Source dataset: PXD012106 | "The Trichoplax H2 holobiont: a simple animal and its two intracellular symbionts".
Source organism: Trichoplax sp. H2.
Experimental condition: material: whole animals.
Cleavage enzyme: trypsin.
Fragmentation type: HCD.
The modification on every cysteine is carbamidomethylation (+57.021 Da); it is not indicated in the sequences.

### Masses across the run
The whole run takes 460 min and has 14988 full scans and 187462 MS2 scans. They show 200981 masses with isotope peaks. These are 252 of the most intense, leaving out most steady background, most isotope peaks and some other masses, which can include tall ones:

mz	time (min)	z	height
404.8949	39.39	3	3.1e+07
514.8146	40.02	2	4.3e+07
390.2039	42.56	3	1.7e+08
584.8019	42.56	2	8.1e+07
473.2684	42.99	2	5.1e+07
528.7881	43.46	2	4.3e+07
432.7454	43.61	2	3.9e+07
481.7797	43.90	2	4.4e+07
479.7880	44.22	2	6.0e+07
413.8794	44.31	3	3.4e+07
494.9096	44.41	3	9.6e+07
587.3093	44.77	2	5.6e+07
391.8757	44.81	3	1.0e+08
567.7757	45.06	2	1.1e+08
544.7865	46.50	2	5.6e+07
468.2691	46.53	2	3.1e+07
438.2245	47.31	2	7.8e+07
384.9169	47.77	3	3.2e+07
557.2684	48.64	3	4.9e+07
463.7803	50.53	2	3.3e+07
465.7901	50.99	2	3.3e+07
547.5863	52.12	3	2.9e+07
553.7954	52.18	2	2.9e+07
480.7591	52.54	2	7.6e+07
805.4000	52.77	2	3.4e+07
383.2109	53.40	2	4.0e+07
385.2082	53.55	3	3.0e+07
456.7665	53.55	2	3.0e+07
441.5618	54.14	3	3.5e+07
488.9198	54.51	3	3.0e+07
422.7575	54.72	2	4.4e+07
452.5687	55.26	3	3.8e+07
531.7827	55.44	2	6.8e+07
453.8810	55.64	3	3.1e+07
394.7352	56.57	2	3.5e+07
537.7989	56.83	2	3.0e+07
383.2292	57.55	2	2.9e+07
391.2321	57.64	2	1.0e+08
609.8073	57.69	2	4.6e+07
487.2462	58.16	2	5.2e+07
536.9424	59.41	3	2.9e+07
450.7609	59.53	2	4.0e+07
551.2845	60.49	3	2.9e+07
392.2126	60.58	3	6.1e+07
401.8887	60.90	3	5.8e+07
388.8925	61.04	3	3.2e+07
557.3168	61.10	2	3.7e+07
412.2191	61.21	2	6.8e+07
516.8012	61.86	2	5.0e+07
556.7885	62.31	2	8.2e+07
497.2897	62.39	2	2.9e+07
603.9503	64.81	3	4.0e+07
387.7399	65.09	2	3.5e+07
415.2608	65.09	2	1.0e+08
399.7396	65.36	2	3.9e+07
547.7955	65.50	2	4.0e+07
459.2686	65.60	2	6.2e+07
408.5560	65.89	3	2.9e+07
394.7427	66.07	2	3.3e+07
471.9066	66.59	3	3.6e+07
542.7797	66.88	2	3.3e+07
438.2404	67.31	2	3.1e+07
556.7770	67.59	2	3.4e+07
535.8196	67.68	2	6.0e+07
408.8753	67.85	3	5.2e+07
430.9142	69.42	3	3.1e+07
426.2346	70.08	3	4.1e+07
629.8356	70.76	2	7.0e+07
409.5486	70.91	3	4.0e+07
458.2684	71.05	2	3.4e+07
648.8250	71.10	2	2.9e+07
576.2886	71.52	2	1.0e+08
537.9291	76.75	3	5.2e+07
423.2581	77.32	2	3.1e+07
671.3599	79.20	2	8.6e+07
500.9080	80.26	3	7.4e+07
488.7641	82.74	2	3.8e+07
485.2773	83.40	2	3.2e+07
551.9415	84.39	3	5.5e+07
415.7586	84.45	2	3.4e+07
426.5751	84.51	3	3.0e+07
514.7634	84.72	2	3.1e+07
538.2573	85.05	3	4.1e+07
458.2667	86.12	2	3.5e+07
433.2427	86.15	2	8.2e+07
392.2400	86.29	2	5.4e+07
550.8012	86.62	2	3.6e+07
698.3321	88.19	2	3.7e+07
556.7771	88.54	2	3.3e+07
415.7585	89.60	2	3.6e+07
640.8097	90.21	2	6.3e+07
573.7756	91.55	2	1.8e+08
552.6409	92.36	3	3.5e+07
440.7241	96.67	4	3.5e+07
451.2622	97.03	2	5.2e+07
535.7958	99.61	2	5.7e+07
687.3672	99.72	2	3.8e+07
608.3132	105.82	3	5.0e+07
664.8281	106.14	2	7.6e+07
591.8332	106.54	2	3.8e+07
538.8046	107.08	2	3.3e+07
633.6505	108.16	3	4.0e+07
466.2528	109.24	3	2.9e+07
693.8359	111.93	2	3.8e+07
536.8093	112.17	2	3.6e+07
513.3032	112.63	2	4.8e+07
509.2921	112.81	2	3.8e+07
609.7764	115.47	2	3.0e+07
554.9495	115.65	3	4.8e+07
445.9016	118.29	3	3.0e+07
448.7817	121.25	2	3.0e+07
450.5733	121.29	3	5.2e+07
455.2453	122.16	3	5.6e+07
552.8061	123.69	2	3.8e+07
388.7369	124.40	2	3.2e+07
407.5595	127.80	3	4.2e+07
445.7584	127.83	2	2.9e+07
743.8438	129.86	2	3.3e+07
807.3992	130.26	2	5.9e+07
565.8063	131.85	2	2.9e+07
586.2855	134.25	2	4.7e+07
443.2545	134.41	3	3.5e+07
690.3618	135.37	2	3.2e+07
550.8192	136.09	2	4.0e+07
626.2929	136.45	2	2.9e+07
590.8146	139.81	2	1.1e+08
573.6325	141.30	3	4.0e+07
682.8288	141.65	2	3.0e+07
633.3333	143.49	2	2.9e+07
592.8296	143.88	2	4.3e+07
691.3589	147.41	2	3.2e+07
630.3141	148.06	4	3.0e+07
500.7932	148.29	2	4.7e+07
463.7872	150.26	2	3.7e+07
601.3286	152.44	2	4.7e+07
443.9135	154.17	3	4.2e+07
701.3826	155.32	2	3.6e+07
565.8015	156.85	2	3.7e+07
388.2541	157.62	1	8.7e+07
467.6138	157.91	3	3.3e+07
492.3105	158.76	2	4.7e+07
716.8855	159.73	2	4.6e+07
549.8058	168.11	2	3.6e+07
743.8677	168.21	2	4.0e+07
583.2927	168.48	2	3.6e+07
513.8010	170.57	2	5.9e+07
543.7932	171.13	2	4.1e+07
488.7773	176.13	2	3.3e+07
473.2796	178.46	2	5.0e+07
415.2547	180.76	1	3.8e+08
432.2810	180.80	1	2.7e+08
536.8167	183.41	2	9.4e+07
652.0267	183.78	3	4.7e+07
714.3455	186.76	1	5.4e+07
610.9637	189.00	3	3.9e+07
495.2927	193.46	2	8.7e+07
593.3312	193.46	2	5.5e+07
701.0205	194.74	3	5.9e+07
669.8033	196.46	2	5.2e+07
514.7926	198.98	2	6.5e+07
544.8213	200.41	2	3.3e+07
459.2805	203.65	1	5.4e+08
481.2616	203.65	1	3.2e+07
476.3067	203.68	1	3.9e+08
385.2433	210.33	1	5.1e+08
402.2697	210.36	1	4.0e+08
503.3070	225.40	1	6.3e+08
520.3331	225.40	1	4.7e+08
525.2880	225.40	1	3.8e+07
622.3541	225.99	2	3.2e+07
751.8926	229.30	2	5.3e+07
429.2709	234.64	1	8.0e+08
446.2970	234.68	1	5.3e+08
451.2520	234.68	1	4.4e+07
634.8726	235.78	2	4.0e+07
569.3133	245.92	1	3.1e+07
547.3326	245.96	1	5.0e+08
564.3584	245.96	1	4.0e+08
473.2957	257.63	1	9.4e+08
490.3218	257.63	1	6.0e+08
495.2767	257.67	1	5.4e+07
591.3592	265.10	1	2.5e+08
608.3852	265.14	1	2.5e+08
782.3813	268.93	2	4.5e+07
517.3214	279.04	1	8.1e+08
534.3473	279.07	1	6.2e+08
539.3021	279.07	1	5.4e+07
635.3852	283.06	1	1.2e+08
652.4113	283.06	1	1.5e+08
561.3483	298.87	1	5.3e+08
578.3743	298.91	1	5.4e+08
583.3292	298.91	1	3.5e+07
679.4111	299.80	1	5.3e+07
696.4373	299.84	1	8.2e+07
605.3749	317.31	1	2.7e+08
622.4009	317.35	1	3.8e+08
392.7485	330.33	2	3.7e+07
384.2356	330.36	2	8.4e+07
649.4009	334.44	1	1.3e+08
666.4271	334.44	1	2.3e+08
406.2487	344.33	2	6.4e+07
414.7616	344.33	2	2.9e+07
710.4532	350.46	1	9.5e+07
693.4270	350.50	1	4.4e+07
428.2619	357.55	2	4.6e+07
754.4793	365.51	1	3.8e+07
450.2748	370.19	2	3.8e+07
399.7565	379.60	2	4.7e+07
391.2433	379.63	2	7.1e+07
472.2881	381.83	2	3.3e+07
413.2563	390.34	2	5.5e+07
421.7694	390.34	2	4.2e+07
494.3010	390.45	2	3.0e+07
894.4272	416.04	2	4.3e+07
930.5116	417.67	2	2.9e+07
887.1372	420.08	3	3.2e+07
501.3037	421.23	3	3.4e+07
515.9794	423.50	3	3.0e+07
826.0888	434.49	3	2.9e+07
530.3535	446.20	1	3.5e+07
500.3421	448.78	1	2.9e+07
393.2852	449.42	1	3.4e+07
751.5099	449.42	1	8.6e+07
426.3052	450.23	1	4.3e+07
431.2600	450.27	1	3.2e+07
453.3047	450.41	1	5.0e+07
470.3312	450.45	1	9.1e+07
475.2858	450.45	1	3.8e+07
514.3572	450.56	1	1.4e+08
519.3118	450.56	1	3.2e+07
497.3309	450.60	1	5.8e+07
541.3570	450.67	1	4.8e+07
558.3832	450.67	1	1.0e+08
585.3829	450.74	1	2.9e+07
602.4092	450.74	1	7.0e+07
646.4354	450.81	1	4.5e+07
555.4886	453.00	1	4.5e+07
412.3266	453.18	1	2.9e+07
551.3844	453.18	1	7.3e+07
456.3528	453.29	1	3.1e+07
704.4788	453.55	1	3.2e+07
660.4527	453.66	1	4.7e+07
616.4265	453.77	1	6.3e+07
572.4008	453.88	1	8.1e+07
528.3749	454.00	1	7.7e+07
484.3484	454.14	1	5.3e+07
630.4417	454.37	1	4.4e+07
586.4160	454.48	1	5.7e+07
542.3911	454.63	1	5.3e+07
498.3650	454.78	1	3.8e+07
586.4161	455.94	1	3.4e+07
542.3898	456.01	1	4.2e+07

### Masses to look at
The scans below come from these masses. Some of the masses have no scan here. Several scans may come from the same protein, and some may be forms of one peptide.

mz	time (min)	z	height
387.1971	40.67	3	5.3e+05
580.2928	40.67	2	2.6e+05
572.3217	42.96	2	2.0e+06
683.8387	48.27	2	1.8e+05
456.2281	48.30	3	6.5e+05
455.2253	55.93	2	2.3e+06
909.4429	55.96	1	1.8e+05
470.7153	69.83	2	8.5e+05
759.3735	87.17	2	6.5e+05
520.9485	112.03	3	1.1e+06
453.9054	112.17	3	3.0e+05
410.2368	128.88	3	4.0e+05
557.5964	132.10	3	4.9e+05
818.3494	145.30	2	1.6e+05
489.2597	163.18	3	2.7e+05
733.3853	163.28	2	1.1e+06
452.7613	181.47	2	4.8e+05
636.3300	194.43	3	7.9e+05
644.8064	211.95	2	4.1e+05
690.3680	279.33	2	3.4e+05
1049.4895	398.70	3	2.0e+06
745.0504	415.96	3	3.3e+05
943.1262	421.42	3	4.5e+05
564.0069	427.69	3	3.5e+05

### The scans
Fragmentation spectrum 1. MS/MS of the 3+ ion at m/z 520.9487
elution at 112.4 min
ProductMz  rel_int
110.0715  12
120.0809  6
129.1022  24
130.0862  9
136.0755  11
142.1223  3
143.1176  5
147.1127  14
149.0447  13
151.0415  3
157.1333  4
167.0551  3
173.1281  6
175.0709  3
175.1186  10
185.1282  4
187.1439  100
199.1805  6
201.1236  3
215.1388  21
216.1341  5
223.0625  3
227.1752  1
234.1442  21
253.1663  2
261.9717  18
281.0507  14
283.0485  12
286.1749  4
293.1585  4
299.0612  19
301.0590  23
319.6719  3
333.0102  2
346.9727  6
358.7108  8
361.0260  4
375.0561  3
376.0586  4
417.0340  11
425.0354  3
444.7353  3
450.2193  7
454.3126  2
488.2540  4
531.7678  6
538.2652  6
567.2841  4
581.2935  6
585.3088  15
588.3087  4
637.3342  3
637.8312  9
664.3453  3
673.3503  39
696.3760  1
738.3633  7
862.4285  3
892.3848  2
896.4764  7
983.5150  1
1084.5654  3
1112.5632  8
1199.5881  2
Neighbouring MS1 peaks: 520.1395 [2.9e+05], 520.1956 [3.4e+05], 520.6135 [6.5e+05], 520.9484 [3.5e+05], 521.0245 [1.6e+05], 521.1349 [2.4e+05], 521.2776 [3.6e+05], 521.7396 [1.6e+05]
Candidate peptides: unidentified

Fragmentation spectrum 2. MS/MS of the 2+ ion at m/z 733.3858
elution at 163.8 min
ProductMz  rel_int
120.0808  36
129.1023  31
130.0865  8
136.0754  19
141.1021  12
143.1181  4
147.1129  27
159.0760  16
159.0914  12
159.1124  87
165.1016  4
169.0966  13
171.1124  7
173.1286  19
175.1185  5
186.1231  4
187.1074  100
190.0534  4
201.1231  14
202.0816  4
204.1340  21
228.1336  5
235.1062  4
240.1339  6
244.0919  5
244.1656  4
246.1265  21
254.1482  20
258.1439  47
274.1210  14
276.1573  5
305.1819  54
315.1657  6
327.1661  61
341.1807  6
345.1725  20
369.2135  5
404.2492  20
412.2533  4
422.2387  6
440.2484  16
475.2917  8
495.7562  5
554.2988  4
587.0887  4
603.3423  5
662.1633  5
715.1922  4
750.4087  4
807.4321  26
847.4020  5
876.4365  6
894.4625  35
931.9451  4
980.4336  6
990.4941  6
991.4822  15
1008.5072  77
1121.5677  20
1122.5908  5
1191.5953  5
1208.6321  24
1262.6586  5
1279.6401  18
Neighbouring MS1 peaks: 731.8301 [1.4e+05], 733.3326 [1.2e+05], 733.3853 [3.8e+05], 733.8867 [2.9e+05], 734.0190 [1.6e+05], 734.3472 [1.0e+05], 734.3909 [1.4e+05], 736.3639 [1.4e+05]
Candidate peptides:
1. SVASINSGFQAVTGK: 99%
Fragment annotation:
187.1074  b2
159.1124  a2
1008.5072  y10
327.1661  b4-H2O
305.1819  y3
258.1439  b3
120.0808  Imm-F
894.4625  y9
129.1023  y1-H2O
147.1129  y1
807.4321  y8
1208.6321  y12
204.1340  y2
345.1725  b4
404.2492  y4
173.1286  internal SI-CO
1279.6401  y13
159.0760  internal AS
440.2484  b5-H2O
991.4822  b10
201.1231  internal SI
169.0966  b2-H2O
475.2917  y5
130.0865  y1-NH3
171.1124  internal VA
315.1657  internal SIN
240.1339  b3-H2O
990.4941  y10-H2O
603.3423  y6
1191.5953  y12-NH3
495.7562  y10-H2O++
228.1336  internal IN
1262.6586  b13
554.2988  b6-H2O
143.1181  internal VA-CO
750.4087  y7
186.1231  y2-H2O
202.0816  internal NS

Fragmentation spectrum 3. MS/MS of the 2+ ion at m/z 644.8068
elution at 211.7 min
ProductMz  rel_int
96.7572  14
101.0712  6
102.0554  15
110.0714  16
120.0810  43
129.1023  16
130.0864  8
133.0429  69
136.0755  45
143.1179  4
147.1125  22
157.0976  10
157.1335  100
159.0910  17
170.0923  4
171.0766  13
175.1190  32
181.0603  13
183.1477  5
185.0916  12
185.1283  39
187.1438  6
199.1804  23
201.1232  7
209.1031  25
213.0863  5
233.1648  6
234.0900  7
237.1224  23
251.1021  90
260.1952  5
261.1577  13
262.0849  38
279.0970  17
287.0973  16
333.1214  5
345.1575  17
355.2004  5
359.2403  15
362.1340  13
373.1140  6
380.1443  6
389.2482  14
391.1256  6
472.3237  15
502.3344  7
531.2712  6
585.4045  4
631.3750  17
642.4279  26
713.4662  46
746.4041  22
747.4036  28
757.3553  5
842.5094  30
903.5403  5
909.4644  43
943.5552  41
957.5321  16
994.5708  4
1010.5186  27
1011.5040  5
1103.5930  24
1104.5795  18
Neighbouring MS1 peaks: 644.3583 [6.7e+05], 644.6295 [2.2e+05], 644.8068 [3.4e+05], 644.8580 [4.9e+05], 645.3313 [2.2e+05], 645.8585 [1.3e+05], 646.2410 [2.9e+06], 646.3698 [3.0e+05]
Candidate peptides:
1. DYTYDELLTR: 99%
Fragment annotation:
251.1021  a2
136.0755  Imm-Y
909.4644  y7
175.1190  y1
1010.5186  y8
746.4041  y6
279.0970  b2
631.3750  y5
102.0554  Imm-E
389.2482  y3
362.1340  b3-H2O
502.3344  y4
380.1443  b3
Probable second peptide in the scan: AICTEAGLLALR (2+), giving b2 185.1283, b3 345.1575, y3 359.2403, y4 472.3237, y5 585.4045, y6 642.4279, y7 713.4662, y8 842.5094, y9 943.5552, y10 1103.5930

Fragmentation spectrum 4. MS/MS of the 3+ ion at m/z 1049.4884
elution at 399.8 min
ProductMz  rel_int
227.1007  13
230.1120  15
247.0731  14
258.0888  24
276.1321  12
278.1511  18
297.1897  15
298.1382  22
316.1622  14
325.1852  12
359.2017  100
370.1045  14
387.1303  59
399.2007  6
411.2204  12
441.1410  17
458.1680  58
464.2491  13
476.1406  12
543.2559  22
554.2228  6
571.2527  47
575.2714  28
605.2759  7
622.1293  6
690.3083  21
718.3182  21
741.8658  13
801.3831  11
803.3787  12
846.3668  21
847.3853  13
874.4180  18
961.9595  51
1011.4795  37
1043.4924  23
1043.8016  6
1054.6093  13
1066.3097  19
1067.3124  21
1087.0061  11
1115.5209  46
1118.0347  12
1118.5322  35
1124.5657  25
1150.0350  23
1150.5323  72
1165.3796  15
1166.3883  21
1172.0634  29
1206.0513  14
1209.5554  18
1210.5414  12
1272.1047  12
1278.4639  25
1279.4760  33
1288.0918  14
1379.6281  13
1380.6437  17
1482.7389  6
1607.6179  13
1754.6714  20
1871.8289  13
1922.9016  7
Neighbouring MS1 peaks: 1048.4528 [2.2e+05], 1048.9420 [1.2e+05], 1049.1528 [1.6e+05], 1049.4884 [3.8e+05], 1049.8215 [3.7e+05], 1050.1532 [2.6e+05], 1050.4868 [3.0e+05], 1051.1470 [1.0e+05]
Candidate peptides:
1. MDNDQSLLGSYPVEDNMIIHAIDTDPSR: 99%
Fragment annotation:
359.2017  y3
961.9595  y17++
1115.5209  y20++
1011.4795  y9
1172.0634  y21++
575.2714  y5
1124.5657  y10
1043.4924  y18++
690.3083  y6
874.4180  y8
247.0731  b2
741.8658  y13++
803.3787  y7
476.1406  b4
1272.1047  y23++
1087.0061  y19++
1922.9016  y17
1043.8016  parent-NH3+++
1482.7389  y13

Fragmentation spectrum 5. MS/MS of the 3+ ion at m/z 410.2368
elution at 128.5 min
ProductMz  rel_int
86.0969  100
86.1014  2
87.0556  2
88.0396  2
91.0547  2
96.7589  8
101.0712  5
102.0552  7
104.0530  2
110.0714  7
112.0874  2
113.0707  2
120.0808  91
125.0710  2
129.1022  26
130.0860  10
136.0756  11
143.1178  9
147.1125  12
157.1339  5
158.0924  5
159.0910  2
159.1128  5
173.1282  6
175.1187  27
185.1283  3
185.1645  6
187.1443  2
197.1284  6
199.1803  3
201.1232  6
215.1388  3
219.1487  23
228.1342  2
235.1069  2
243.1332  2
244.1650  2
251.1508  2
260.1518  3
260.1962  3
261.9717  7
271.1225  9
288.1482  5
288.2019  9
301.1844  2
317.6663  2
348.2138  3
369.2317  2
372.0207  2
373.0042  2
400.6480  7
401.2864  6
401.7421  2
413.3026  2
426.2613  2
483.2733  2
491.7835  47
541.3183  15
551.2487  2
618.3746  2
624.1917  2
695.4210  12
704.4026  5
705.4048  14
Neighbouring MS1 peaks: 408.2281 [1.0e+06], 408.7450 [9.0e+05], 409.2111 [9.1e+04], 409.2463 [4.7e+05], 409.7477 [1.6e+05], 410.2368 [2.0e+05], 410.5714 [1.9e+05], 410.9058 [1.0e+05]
Candidate peptides:
1. FVMRPPQVVR: 98%
Fragment annotation:
120.0808  Imm-F
491.7835  y8++
175.1187  y1
219.1487  a2
541.3183  y9++
695.4210  y6
158.0924  y1-NH3
101.0712  Imm-Q
348.2138  y6++
426.2613  y7++
483.2733  y8-NH3++
104.0530  Imm-M
112.0874  Imm-R-NH3

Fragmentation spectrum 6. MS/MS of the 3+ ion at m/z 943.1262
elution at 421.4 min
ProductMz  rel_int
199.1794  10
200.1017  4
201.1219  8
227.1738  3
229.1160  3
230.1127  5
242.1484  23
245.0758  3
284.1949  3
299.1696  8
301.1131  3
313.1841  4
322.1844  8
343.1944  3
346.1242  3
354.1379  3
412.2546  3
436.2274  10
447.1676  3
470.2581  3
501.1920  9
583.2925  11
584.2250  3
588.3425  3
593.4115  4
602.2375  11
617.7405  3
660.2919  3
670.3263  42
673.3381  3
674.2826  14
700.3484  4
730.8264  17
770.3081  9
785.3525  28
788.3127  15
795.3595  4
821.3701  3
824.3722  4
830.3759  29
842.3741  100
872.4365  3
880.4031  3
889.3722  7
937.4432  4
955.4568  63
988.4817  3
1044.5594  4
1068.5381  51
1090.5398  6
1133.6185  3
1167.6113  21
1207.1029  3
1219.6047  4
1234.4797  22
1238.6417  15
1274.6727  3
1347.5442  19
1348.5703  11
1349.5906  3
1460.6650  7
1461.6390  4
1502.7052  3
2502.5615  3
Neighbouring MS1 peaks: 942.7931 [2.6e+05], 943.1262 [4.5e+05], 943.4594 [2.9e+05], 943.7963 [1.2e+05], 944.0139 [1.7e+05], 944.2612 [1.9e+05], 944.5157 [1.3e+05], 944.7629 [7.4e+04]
Candidate peptides:
1. AAGGDETWTTEDILQAVIIGDSFNFR at M+1: 99%
Fragment annotation:
842.3741  y7
955.4568  y8
1068.5381  y9
670.3263  y5
785.3525  y6
242.1484  internal LQ
1234.4797  b12
1167.6113  y10
1347.5442  b13
1238.6417  y11
788.3127  b8
602.2375  b7
583.2925  y4
199.1794  internal IL-CO
436.2274  y3
501.1920  b6
770.3081  b8-H2O
322.1844  y2
299.1696  internal QAV
201.1219  internal DI-CO
889.3722  b9
200.1017  b3
1219.6047  y21-NH3++
937.4432  y8-H2O
313.1841  internal LQA
824.3722  y7-H2O
245.0758  internal DE
227.1738  internal IL
346.1242  internal DET
229.1160  internal DI
284.1949  internal AVI
584.2250  b7-H2O
412.2546  internal LQAV
470.2581  internal DILQ
354.1379  b5-H2O
301.1131  internal AGGD
447.1676  internal TTED

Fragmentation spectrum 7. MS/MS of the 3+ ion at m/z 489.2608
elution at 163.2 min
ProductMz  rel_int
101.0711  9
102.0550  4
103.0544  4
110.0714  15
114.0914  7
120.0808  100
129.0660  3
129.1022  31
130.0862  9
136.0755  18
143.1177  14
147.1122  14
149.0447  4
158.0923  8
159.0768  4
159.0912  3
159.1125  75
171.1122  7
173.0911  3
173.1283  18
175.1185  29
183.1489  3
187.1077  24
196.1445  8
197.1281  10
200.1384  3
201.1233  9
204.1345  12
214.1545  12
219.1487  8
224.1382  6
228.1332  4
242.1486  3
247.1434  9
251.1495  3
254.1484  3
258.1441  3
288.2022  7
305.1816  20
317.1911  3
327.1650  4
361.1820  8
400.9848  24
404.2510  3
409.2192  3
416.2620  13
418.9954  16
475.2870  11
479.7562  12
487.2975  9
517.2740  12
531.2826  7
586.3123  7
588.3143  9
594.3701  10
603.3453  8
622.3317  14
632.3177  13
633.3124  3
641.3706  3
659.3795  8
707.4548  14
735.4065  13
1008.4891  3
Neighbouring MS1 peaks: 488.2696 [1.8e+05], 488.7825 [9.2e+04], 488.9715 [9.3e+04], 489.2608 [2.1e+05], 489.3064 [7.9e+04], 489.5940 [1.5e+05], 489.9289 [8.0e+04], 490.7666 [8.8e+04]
Same neutral mass as scan 2, in a different charge state. Recurring here: that scan's b2, b3, y1, y2, y3, y4, y5 and y6.
Candidate peptides:
1. SVASINSGFQAVTGK: 99%
Fragment annotation:
120.0808  Imm-F
159.1125  a2
129.1022  y1-H2O
187.1077  b2
305.1816  y3
147.1122  y1
204.1345  y2
475.2870  y5
130.0862  y1-NH3
101.0711  Imm-Q
603.3453  y6
327.1650  b4-H2O
258.1441  b3
404.2510  y4

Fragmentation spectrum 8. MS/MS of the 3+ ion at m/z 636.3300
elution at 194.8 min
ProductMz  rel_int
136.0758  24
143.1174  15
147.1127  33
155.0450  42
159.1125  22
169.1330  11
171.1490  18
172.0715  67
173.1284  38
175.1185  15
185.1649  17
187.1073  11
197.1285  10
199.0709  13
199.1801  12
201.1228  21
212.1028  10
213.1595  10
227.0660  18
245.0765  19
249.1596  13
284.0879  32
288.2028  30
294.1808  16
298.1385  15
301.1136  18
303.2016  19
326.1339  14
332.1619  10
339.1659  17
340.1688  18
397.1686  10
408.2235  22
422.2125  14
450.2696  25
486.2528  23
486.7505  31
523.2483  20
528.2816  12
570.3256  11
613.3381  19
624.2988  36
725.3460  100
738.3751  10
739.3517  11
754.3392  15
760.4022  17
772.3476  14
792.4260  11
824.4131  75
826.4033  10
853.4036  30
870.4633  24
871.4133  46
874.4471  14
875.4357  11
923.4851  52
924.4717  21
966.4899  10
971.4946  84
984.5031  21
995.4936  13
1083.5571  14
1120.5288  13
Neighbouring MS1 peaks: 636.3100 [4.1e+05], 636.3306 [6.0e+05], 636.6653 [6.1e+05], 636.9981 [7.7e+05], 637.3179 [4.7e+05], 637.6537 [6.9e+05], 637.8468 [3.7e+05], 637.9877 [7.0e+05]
Candidate peptides: unidentified
Part of the spectrum fits: GNEPNFYFGVK (2+), giving y1 147.1127, b2 172.0715, b3 301.1136, y3 303.2016, y4 450.2696, y5 613.3381, y6 760.4022, y7 874.4471, y8 971.4946

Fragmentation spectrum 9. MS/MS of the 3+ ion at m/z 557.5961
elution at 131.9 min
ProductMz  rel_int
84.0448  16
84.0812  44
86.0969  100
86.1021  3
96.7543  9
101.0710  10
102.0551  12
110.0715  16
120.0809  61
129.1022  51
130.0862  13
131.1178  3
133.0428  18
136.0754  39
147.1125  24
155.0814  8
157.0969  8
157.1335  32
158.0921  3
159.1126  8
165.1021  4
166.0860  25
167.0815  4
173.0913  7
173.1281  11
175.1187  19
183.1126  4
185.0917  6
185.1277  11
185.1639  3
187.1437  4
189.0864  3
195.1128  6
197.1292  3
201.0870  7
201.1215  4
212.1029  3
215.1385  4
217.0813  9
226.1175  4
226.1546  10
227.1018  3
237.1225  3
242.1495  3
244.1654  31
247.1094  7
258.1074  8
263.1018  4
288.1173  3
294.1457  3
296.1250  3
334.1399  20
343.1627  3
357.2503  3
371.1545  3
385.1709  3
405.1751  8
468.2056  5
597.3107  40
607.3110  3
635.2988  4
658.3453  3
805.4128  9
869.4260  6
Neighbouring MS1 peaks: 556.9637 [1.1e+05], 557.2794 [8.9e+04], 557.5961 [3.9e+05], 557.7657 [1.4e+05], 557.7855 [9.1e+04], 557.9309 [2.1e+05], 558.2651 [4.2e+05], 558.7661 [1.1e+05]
Candidate peptides:
1. PSEATFCYDDKLPK: 90%
Fragment annotation:
86.0969  Imm-L/I
120.0809  Imm-F
129.1022  y1-H2O
84.0812  Imm-K-NH3
136.0754  Imm-Y
244.1654  y2
147.1125  y1
133.0428  Imm-C(cam)
84.0448  Imm-E-H2O
130.0862  y1-NH3
102.0551  Imm-E
226.1546  y2-H2O
157.0969  a2
185.0917  b2
468.2056  b5-H2O
167.0815  b2-H2O
635.2988  y10-NH3++
385.1709  b4
357.2503  y3
296.1250  b3-H2O
288.1173  internal SEA

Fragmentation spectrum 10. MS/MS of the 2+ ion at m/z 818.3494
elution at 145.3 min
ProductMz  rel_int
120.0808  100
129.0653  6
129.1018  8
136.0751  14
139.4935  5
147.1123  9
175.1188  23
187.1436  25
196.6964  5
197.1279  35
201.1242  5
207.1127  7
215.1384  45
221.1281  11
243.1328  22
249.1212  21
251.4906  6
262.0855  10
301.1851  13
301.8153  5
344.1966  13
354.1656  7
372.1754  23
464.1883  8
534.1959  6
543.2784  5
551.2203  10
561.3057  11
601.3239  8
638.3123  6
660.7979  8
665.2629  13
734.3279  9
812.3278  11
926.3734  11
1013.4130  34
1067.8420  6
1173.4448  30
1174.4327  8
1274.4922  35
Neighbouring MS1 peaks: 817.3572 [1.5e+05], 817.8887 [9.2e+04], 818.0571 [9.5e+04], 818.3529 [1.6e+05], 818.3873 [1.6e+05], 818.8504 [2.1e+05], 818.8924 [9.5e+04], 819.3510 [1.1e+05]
Candidate peptides:
1. LTFTCSNFNSCER: 99%
Fragment annotation:
120.0808  Imm-F
215.1384  b2
197.1279  b2-H2O
1274.4922  y10
1013.4130  y8
1173.4448  y9
187.1436  a2
175.1188  y1
249.1212  internal TF
665.2629  y5
344.1966  b3-H2O
812.3278  y6
926.3734  y7
221.1281  internal TF-CO
551.2203  y4
262.0855  internal TC
464.1883  y3
534.1959  y4-NH3

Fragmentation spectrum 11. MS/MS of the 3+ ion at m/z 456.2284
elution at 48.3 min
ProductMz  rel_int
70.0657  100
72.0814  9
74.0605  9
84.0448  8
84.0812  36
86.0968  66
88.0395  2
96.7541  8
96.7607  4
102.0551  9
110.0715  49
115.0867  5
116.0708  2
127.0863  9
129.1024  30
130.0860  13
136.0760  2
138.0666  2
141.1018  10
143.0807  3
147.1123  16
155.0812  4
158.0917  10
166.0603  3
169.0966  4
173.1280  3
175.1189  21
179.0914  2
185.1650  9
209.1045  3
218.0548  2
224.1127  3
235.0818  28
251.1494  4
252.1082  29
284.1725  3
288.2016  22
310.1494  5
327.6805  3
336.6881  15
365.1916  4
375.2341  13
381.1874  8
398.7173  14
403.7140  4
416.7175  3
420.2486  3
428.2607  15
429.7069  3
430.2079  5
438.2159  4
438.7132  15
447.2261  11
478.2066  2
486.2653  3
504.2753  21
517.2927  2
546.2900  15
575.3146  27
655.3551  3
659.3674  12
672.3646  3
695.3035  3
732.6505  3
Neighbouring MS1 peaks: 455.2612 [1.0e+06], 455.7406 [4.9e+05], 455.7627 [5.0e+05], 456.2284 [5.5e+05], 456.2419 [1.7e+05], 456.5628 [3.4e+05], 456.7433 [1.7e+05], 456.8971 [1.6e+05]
Candidate peptides:
1. TAHAGEAGPAESIR: 99%
Fragment annotation:
70.0657  Imm-P
86.0968  Imm-L/I
110.0715  Imm-H
575.3146  y5
288.2016  y2
504.2753  y4
175.1189  y1
336.6881  y6++
375.2341  y3
158.0917  y1-NH3
141.1018  internal PA-CO
74.0605  a1
102.0551  Imm-E
84.0448  Imm-E-H2O
381.1874  b4
310.1494  b3
169.0966  internal PA
365.1916  y7++
155.0812  b2-H2O
672.3646  y6
327.6805  y6-H2O++
695.3035  b8
486.2653  y4-H2O
209.1045  internal AH

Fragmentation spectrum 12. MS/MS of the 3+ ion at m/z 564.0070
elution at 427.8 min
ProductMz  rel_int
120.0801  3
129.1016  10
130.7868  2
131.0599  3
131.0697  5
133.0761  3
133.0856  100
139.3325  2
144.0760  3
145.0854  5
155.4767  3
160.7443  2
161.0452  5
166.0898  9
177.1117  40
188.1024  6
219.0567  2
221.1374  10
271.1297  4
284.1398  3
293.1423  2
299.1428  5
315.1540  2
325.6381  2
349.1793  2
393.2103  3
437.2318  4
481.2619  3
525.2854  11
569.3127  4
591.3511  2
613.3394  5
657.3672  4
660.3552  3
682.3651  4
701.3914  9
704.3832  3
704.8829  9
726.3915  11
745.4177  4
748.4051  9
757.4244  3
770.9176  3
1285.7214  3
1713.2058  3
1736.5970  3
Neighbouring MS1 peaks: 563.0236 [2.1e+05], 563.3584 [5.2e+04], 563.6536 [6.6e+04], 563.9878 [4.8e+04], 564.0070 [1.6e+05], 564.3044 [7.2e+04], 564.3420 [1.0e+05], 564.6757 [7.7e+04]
Candidate peptides: no peptide assigned

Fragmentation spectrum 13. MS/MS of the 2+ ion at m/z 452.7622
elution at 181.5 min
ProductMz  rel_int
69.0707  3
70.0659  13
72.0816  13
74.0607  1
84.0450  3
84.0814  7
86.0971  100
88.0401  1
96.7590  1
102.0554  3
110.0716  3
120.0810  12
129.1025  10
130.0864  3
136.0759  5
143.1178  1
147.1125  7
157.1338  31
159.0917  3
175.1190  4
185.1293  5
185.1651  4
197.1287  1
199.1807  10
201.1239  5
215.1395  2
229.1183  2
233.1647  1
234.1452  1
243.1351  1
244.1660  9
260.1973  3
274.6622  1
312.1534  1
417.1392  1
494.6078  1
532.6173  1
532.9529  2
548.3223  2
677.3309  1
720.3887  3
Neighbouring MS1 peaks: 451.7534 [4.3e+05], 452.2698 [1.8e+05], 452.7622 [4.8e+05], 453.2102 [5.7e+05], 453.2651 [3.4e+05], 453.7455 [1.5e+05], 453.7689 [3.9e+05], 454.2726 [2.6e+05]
Candidate peptides: none found

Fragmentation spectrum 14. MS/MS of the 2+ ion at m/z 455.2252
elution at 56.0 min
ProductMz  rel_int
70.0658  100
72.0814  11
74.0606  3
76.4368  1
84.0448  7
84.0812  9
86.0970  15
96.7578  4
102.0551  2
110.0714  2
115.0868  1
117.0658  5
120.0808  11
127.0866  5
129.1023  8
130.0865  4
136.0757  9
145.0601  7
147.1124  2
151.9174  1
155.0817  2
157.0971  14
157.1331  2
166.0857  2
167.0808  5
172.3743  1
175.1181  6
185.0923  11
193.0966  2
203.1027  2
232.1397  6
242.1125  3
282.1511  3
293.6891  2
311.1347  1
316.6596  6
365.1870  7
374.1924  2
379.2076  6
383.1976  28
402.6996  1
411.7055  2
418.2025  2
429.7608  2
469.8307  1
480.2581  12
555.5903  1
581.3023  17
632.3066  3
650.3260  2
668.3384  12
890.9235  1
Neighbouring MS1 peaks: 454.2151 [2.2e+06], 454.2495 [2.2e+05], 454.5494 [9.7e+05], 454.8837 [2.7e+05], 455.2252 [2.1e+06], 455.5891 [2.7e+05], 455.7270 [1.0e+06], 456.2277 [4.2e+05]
Candidate peptides:
1. SGPSTTFGR: 99%
Fragment annotation:
70.0658  Imm-P
383.1976  y7++
581.3023  y5
157.0971  internal PS-CO
668.3384  y6
480.2581  y4
185.0923  internal PS
120.0808  Imm-F
145.0601  b2
175.1181  y1
232.1397  y2
379.2076  y3
127.0866  internal GP-CO
117.0658  a2
167.0808  internal PS-H2O
74.0606  Imm-T
282.1511  y5-H2O++
242.1125  b3
650.3260  y6-H2O
155.0817  internal GP
203.1027  internal TT
374.1924  y7-H2O++
411.7055  y8++
402.6996  y8-H2O++
311.1347  b4-H2O

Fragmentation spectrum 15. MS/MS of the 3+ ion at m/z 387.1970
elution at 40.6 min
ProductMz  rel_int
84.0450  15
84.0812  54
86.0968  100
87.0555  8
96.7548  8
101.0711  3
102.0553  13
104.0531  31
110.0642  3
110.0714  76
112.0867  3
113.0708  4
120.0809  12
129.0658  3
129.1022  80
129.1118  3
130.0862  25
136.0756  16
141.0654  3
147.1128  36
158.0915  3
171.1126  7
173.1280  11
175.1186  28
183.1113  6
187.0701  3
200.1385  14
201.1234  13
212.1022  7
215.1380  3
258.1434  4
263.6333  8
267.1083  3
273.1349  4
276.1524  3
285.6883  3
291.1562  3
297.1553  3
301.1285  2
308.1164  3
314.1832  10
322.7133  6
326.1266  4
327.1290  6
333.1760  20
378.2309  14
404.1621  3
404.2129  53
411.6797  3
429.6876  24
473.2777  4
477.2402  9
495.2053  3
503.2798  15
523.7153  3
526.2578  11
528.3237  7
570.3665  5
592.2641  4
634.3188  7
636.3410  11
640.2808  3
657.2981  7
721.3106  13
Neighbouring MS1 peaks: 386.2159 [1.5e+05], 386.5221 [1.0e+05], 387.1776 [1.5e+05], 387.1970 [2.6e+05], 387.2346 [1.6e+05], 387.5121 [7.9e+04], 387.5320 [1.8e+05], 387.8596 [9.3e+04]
Candidate peptides:
1. AKNPDMVAGEK: 99%
Fragment annotation:
129.1022  y1-H2O
84.0812  Imm-K-NH3
404.2129  y4
147.1128  y1
104.0531  Imm-M
130.0862  y1-NH3
333.1760  y3
503.2798  y5
84.0450  Imm-E-H2O
200.1385  b2
102.0553  Imm-E
526.2578  b5
314.1832  b3
87.0555  Imm-N
263.6333  b5++
657.2981  b6
634.3188  y6
327.1290  internal NPD
183.1113  b2-NH3
258.1434  y2-H2O
640.2808  b6-NH3
276.1524  y2
297.1553  b3-NH3

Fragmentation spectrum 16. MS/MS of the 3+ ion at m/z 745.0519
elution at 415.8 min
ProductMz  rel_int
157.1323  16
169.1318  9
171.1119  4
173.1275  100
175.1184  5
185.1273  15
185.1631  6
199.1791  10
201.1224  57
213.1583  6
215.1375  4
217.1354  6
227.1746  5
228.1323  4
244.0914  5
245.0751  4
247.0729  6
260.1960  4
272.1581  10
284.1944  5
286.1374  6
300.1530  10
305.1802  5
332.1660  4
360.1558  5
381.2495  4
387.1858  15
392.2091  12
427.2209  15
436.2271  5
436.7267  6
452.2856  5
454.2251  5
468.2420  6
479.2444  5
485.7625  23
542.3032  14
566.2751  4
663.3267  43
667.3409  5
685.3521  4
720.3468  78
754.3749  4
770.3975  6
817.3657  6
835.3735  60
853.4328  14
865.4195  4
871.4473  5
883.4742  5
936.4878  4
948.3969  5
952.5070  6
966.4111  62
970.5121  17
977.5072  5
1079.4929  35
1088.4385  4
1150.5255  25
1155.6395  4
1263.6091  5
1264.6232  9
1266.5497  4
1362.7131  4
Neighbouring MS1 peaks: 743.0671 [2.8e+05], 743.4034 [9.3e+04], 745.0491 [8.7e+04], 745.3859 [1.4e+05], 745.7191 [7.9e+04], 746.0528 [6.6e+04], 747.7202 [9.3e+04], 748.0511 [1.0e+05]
Candidate peptides:
1. TVADVAQSVVLAIMDGPSSSSAK: 99%
Fragment annotation:
173.1275  a2
720.3468  y8
966.4111  y10
835.3735  y9
201.1224  b2
663.3267  y7
1079.4929  y11
1150.5255  y12
970.5121  b10
157.1323  internal LA-CO
387.1858  b4
185.1273  internal LA
853.4328  b9-H2O
392.2091  y4
272.1581  b3
468.2420  b5-H2O
286.1374  internal VAD
185.1631  internal VL-CO
952.5070  b10-H2O
817.3657  y9-H2O
247.0729  internal MD
213.1583  internal VL
284.1944  internal VLA
871.4473  b9
360.1558  internal IMD
1263.6091  y13
305.1802  y3
479.2444  y5
667.3409  b7-H2O
948.3969  y10-H2O
332.1660  y7++
685.3521  b7
566.2751  y6
171.1119  internal VA
754.3749  b8-H2O

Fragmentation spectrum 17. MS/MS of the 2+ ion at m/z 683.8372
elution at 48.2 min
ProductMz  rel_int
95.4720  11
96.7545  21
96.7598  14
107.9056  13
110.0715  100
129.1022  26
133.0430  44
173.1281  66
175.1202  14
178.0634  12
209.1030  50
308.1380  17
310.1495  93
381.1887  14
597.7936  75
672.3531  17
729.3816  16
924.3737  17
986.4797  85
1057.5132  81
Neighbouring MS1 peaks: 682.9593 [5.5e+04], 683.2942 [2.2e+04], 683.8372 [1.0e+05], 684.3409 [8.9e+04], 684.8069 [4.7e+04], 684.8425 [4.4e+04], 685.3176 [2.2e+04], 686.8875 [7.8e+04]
Same neutral mass as scan 11, in a different charge state and at about the same time. The peaks in common include that scan's b3, b4, y1 and y6.
Candidate peptides:
1. TAHAGEAGPAESIR: 90%
Fragment annotation:
110.0715  Imm-H
310.1495  b3
986.4797  y10
1057.5132  y11
597.7936  y12++
209.1030  internal AH
672.3531  y6
729.3816  y7
381.1887  b4
175.1202  y1

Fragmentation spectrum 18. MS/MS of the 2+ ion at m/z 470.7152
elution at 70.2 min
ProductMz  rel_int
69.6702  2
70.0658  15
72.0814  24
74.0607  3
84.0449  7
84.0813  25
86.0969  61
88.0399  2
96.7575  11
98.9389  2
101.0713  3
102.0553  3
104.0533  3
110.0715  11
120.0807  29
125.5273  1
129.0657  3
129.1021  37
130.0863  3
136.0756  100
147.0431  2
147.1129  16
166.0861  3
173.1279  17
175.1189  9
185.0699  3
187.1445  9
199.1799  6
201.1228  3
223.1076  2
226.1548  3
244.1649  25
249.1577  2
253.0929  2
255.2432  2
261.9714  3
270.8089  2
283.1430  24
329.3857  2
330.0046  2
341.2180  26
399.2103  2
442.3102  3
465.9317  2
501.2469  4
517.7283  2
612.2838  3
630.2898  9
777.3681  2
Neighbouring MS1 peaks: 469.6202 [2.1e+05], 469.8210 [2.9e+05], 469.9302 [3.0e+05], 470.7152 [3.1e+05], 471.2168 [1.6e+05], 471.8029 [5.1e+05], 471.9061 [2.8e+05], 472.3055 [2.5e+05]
Candidate peptides:
1. YFECPPK: 99%
Fragment annotation:
136.0756  Imm-Y
129.1021  y1-H2O
120.0807  Imm-F
341.2180  y3
244.1649  y2
84.0813  Imm-K-NH3
283.1430  a2
147.1129  y1
70.0658  Imm-P
630.2898  y5
84.0449  Imm-E-H2O
501.2469  y4
130.0863  y1-NH3
102.0553  Imm-E
226.1548  y2-H2O
612.2838  y5-H2O

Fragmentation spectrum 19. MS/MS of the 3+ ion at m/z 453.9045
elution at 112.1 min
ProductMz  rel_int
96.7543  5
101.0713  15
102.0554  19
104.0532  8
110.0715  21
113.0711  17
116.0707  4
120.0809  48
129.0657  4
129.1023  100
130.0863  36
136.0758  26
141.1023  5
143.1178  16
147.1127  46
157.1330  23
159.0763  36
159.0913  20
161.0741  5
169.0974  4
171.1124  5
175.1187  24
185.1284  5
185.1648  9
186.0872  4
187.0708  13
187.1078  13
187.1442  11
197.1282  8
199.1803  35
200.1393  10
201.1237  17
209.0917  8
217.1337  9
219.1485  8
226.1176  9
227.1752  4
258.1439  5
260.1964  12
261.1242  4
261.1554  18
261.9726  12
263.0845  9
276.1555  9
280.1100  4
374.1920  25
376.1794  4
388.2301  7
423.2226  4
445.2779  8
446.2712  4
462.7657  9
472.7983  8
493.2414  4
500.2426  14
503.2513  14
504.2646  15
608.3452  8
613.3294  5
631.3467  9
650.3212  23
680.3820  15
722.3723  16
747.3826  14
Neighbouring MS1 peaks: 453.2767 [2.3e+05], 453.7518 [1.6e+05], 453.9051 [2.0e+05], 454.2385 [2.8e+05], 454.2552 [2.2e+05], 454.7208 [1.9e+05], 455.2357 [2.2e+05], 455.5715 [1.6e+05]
Candidate peptides:
1. NKGAELPFDNVR: 99%
Fragment annotation:
120.0809  Imm-F
374.1920  y6++
175.1187  y1
650.3212  y5
102.0554  Imm-E
113.0711  b2-H2O++
747.3826  y6
503.2513  y4
500.2426  b5
226.1176  b2-NH3
388.2301  y3
613.3294  b6

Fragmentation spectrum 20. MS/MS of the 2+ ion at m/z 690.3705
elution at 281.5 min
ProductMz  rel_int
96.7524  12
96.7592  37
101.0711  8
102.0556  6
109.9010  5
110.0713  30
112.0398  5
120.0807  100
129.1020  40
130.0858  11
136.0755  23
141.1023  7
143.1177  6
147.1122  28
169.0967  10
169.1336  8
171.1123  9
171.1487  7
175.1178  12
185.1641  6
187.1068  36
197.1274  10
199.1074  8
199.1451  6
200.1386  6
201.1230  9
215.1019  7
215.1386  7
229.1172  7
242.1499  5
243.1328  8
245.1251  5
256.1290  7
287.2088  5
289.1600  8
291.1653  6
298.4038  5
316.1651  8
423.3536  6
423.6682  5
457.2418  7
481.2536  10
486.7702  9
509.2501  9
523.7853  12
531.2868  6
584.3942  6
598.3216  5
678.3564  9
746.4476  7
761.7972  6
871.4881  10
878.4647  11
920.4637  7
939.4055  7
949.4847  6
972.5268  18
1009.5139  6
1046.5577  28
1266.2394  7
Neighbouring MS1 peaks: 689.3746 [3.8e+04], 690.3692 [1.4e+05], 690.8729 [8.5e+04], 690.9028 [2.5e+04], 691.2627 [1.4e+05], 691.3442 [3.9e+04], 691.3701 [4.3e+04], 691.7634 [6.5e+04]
Candidate peptides:
1. VSFPASIFLENR: 99%
Fragment annotation:
120.0807  Imm-F
187.1068  b2
1046.5577  y9
175.1178  y1
523.7853  y9++
878.4647  y7
169.0967  b2-H2O
678.3564  y5
289.1600  y2
316.1651  b3-H2O
256.1290  internal PAS
102.0556  Imm-E
531.2868  y4

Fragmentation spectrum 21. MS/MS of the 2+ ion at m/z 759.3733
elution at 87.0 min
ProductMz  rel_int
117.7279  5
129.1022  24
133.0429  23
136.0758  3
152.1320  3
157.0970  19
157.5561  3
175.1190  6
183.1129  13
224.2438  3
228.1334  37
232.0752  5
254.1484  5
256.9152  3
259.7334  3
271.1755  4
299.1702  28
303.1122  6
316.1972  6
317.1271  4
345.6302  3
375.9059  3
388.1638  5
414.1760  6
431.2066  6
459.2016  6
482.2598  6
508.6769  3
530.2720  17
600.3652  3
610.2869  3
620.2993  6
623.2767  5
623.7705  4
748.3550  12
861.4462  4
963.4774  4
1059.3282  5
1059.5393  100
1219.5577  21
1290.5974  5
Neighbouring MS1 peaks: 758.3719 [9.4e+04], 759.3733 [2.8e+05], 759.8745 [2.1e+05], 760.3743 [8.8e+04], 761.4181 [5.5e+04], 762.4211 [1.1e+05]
Candidate peptides:
1. GVAACPTLQSQTER: 99%
Fragment annotation:
1059.5393  y9
228.1334  b3
299.1702  b4
129.1022  a2
133.0429  Imm-C(cam)
1219.5577  y10
157.0970  b2
530.2720  y9++
748.3550  y6
175.1190  y1
303.1122  internal AAC
431.2066  a5
459.2016  b5
620.2993  y5
1290.5974  y11
232.0752  internal AC
271.1755  a4
861.4462  y7
610.2869  y10++

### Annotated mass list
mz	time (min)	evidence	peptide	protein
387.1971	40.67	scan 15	AKNPDMVAGEK	Eukaryotic translation initiation factor 2 subunit 2 (B3RV91)
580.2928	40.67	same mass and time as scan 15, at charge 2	AKNPDMVAGEK	Eukaryotic translation initiation factor 2 subunit 2 (B3RV91)
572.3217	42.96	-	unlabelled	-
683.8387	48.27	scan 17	TAHAGEAGPAESIR	adenosine deaminase (B3S9Z4)
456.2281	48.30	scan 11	TAHAGEAGPAESIR	adenosine deaminase (B3S9Z4)
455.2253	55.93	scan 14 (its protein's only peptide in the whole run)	SGPSTTFGR	nad6 (rests on one peptide)
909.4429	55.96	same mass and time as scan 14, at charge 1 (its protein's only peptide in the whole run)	SGPSTTFGR	nad6 (rests on one peptide)
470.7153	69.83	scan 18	YFECPPK	CAP-Gly domain-containing protein (B3RP32)
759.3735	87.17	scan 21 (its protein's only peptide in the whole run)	GVAACPTLQSQTER	Leucine carboxyl methyltransferase 1 (B3RN30) (rests on one peptide)
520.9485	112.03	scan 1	unlabelled	-
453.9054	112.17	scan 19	NKGAELPFDNVR	adenosine deaminase (B3S9Z4)
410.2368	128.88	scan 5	FVMRPPQVVR	Eukaryotic translation initiation factor 2 subunit 2 (B3RV91)
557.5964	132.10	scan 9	PSEATFCYDDKLPK	Choline/carnitine acyltransferase domain-containing protein (B3S3X0)
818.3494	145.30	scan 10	LTFTCSNFNSCER	Choline/carnitine acyltransferase domain-containing protein (B3S3X0)
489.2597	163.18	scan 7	SVASINSGFQAVTGK	Eukaryotic translation initiation factor 2 subunit 2 (B3RV91)
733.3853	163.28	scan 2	SVASINSGFQAVTGK	Eukaryotic translation initiation factor 2 subunit 2 (B3RV91)
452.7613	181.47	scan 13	unlabelled	-
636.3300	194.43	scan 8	unlabelled	-
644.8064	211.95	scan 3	DYTYDELLTR	Eukaryotic translation initiation factor 2 subunit 2 (B3RV91)
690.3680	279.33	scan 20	VSFPASIFLENR	Translation initiation factor eIF2B subunit epsilon (B3S5J5)
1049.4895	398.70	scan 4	MDNDQSLLGSYPVEDNMIIHAIDTDPSR	CAP-Gly domain-containing protein (B3RP32)
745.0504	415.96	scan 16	TVADVAQSVVLAIMDGPSSSSAK	Translation initiation factor eIF2B subunit epsilon (B3S5J5)
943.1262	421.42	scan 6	AAGGDETWTTEDILQAVIIGDSFNFR at M+1	Translation initiation factor eIF2B subunit epsilon (B3S5J5)
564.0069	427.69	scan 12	unlabelled	-

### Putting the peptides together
- Scans 2, 3, 5, 7 and 15: 4 peptides of Eukaryotic translation initiation factor 2 subunit 2 (TRIADDRAFT_23922, B3RV91, Trichoplax adhaerens). These scans cover residues 17-26, 33-43, 46-55 and 154-168 of its 177 residues.
- Scans 4 and 18: 2 peptides of CAP-Gly domain-containing protein (TRIADDRAFT_53386, B3RP32, Trichoplax adhaerens). These scans cover residues 1-28 and 144-150 of its 176 residues.
- Scans 6, 16 and 20: 3 peptides of Translation initiation factor eIF2B subunit epsilon (TRIADDRAFT_64196, B3S5J5, Trichoplax adhaerens). These scans cover residues 18-43, 210-221 and 554-576 of its 690 residues.
- Scans 9 and 10: 2 peptides of Choline/carnitine acyltransferase domain-containing protein (TRIADDRAFT_28550, B3S3X0, Trichoplax adhaerens). These scans cover residues 2-15 and 571-583 of its 608 residues.
- Scans 11, 17 and 19: 2 peptides of adenosine deaminase (TRIADDRAFT_61079, B3S9Z4, Trichoplax adhaerens). These scans cover residues 27-38 and 207-220 of its 350 residues.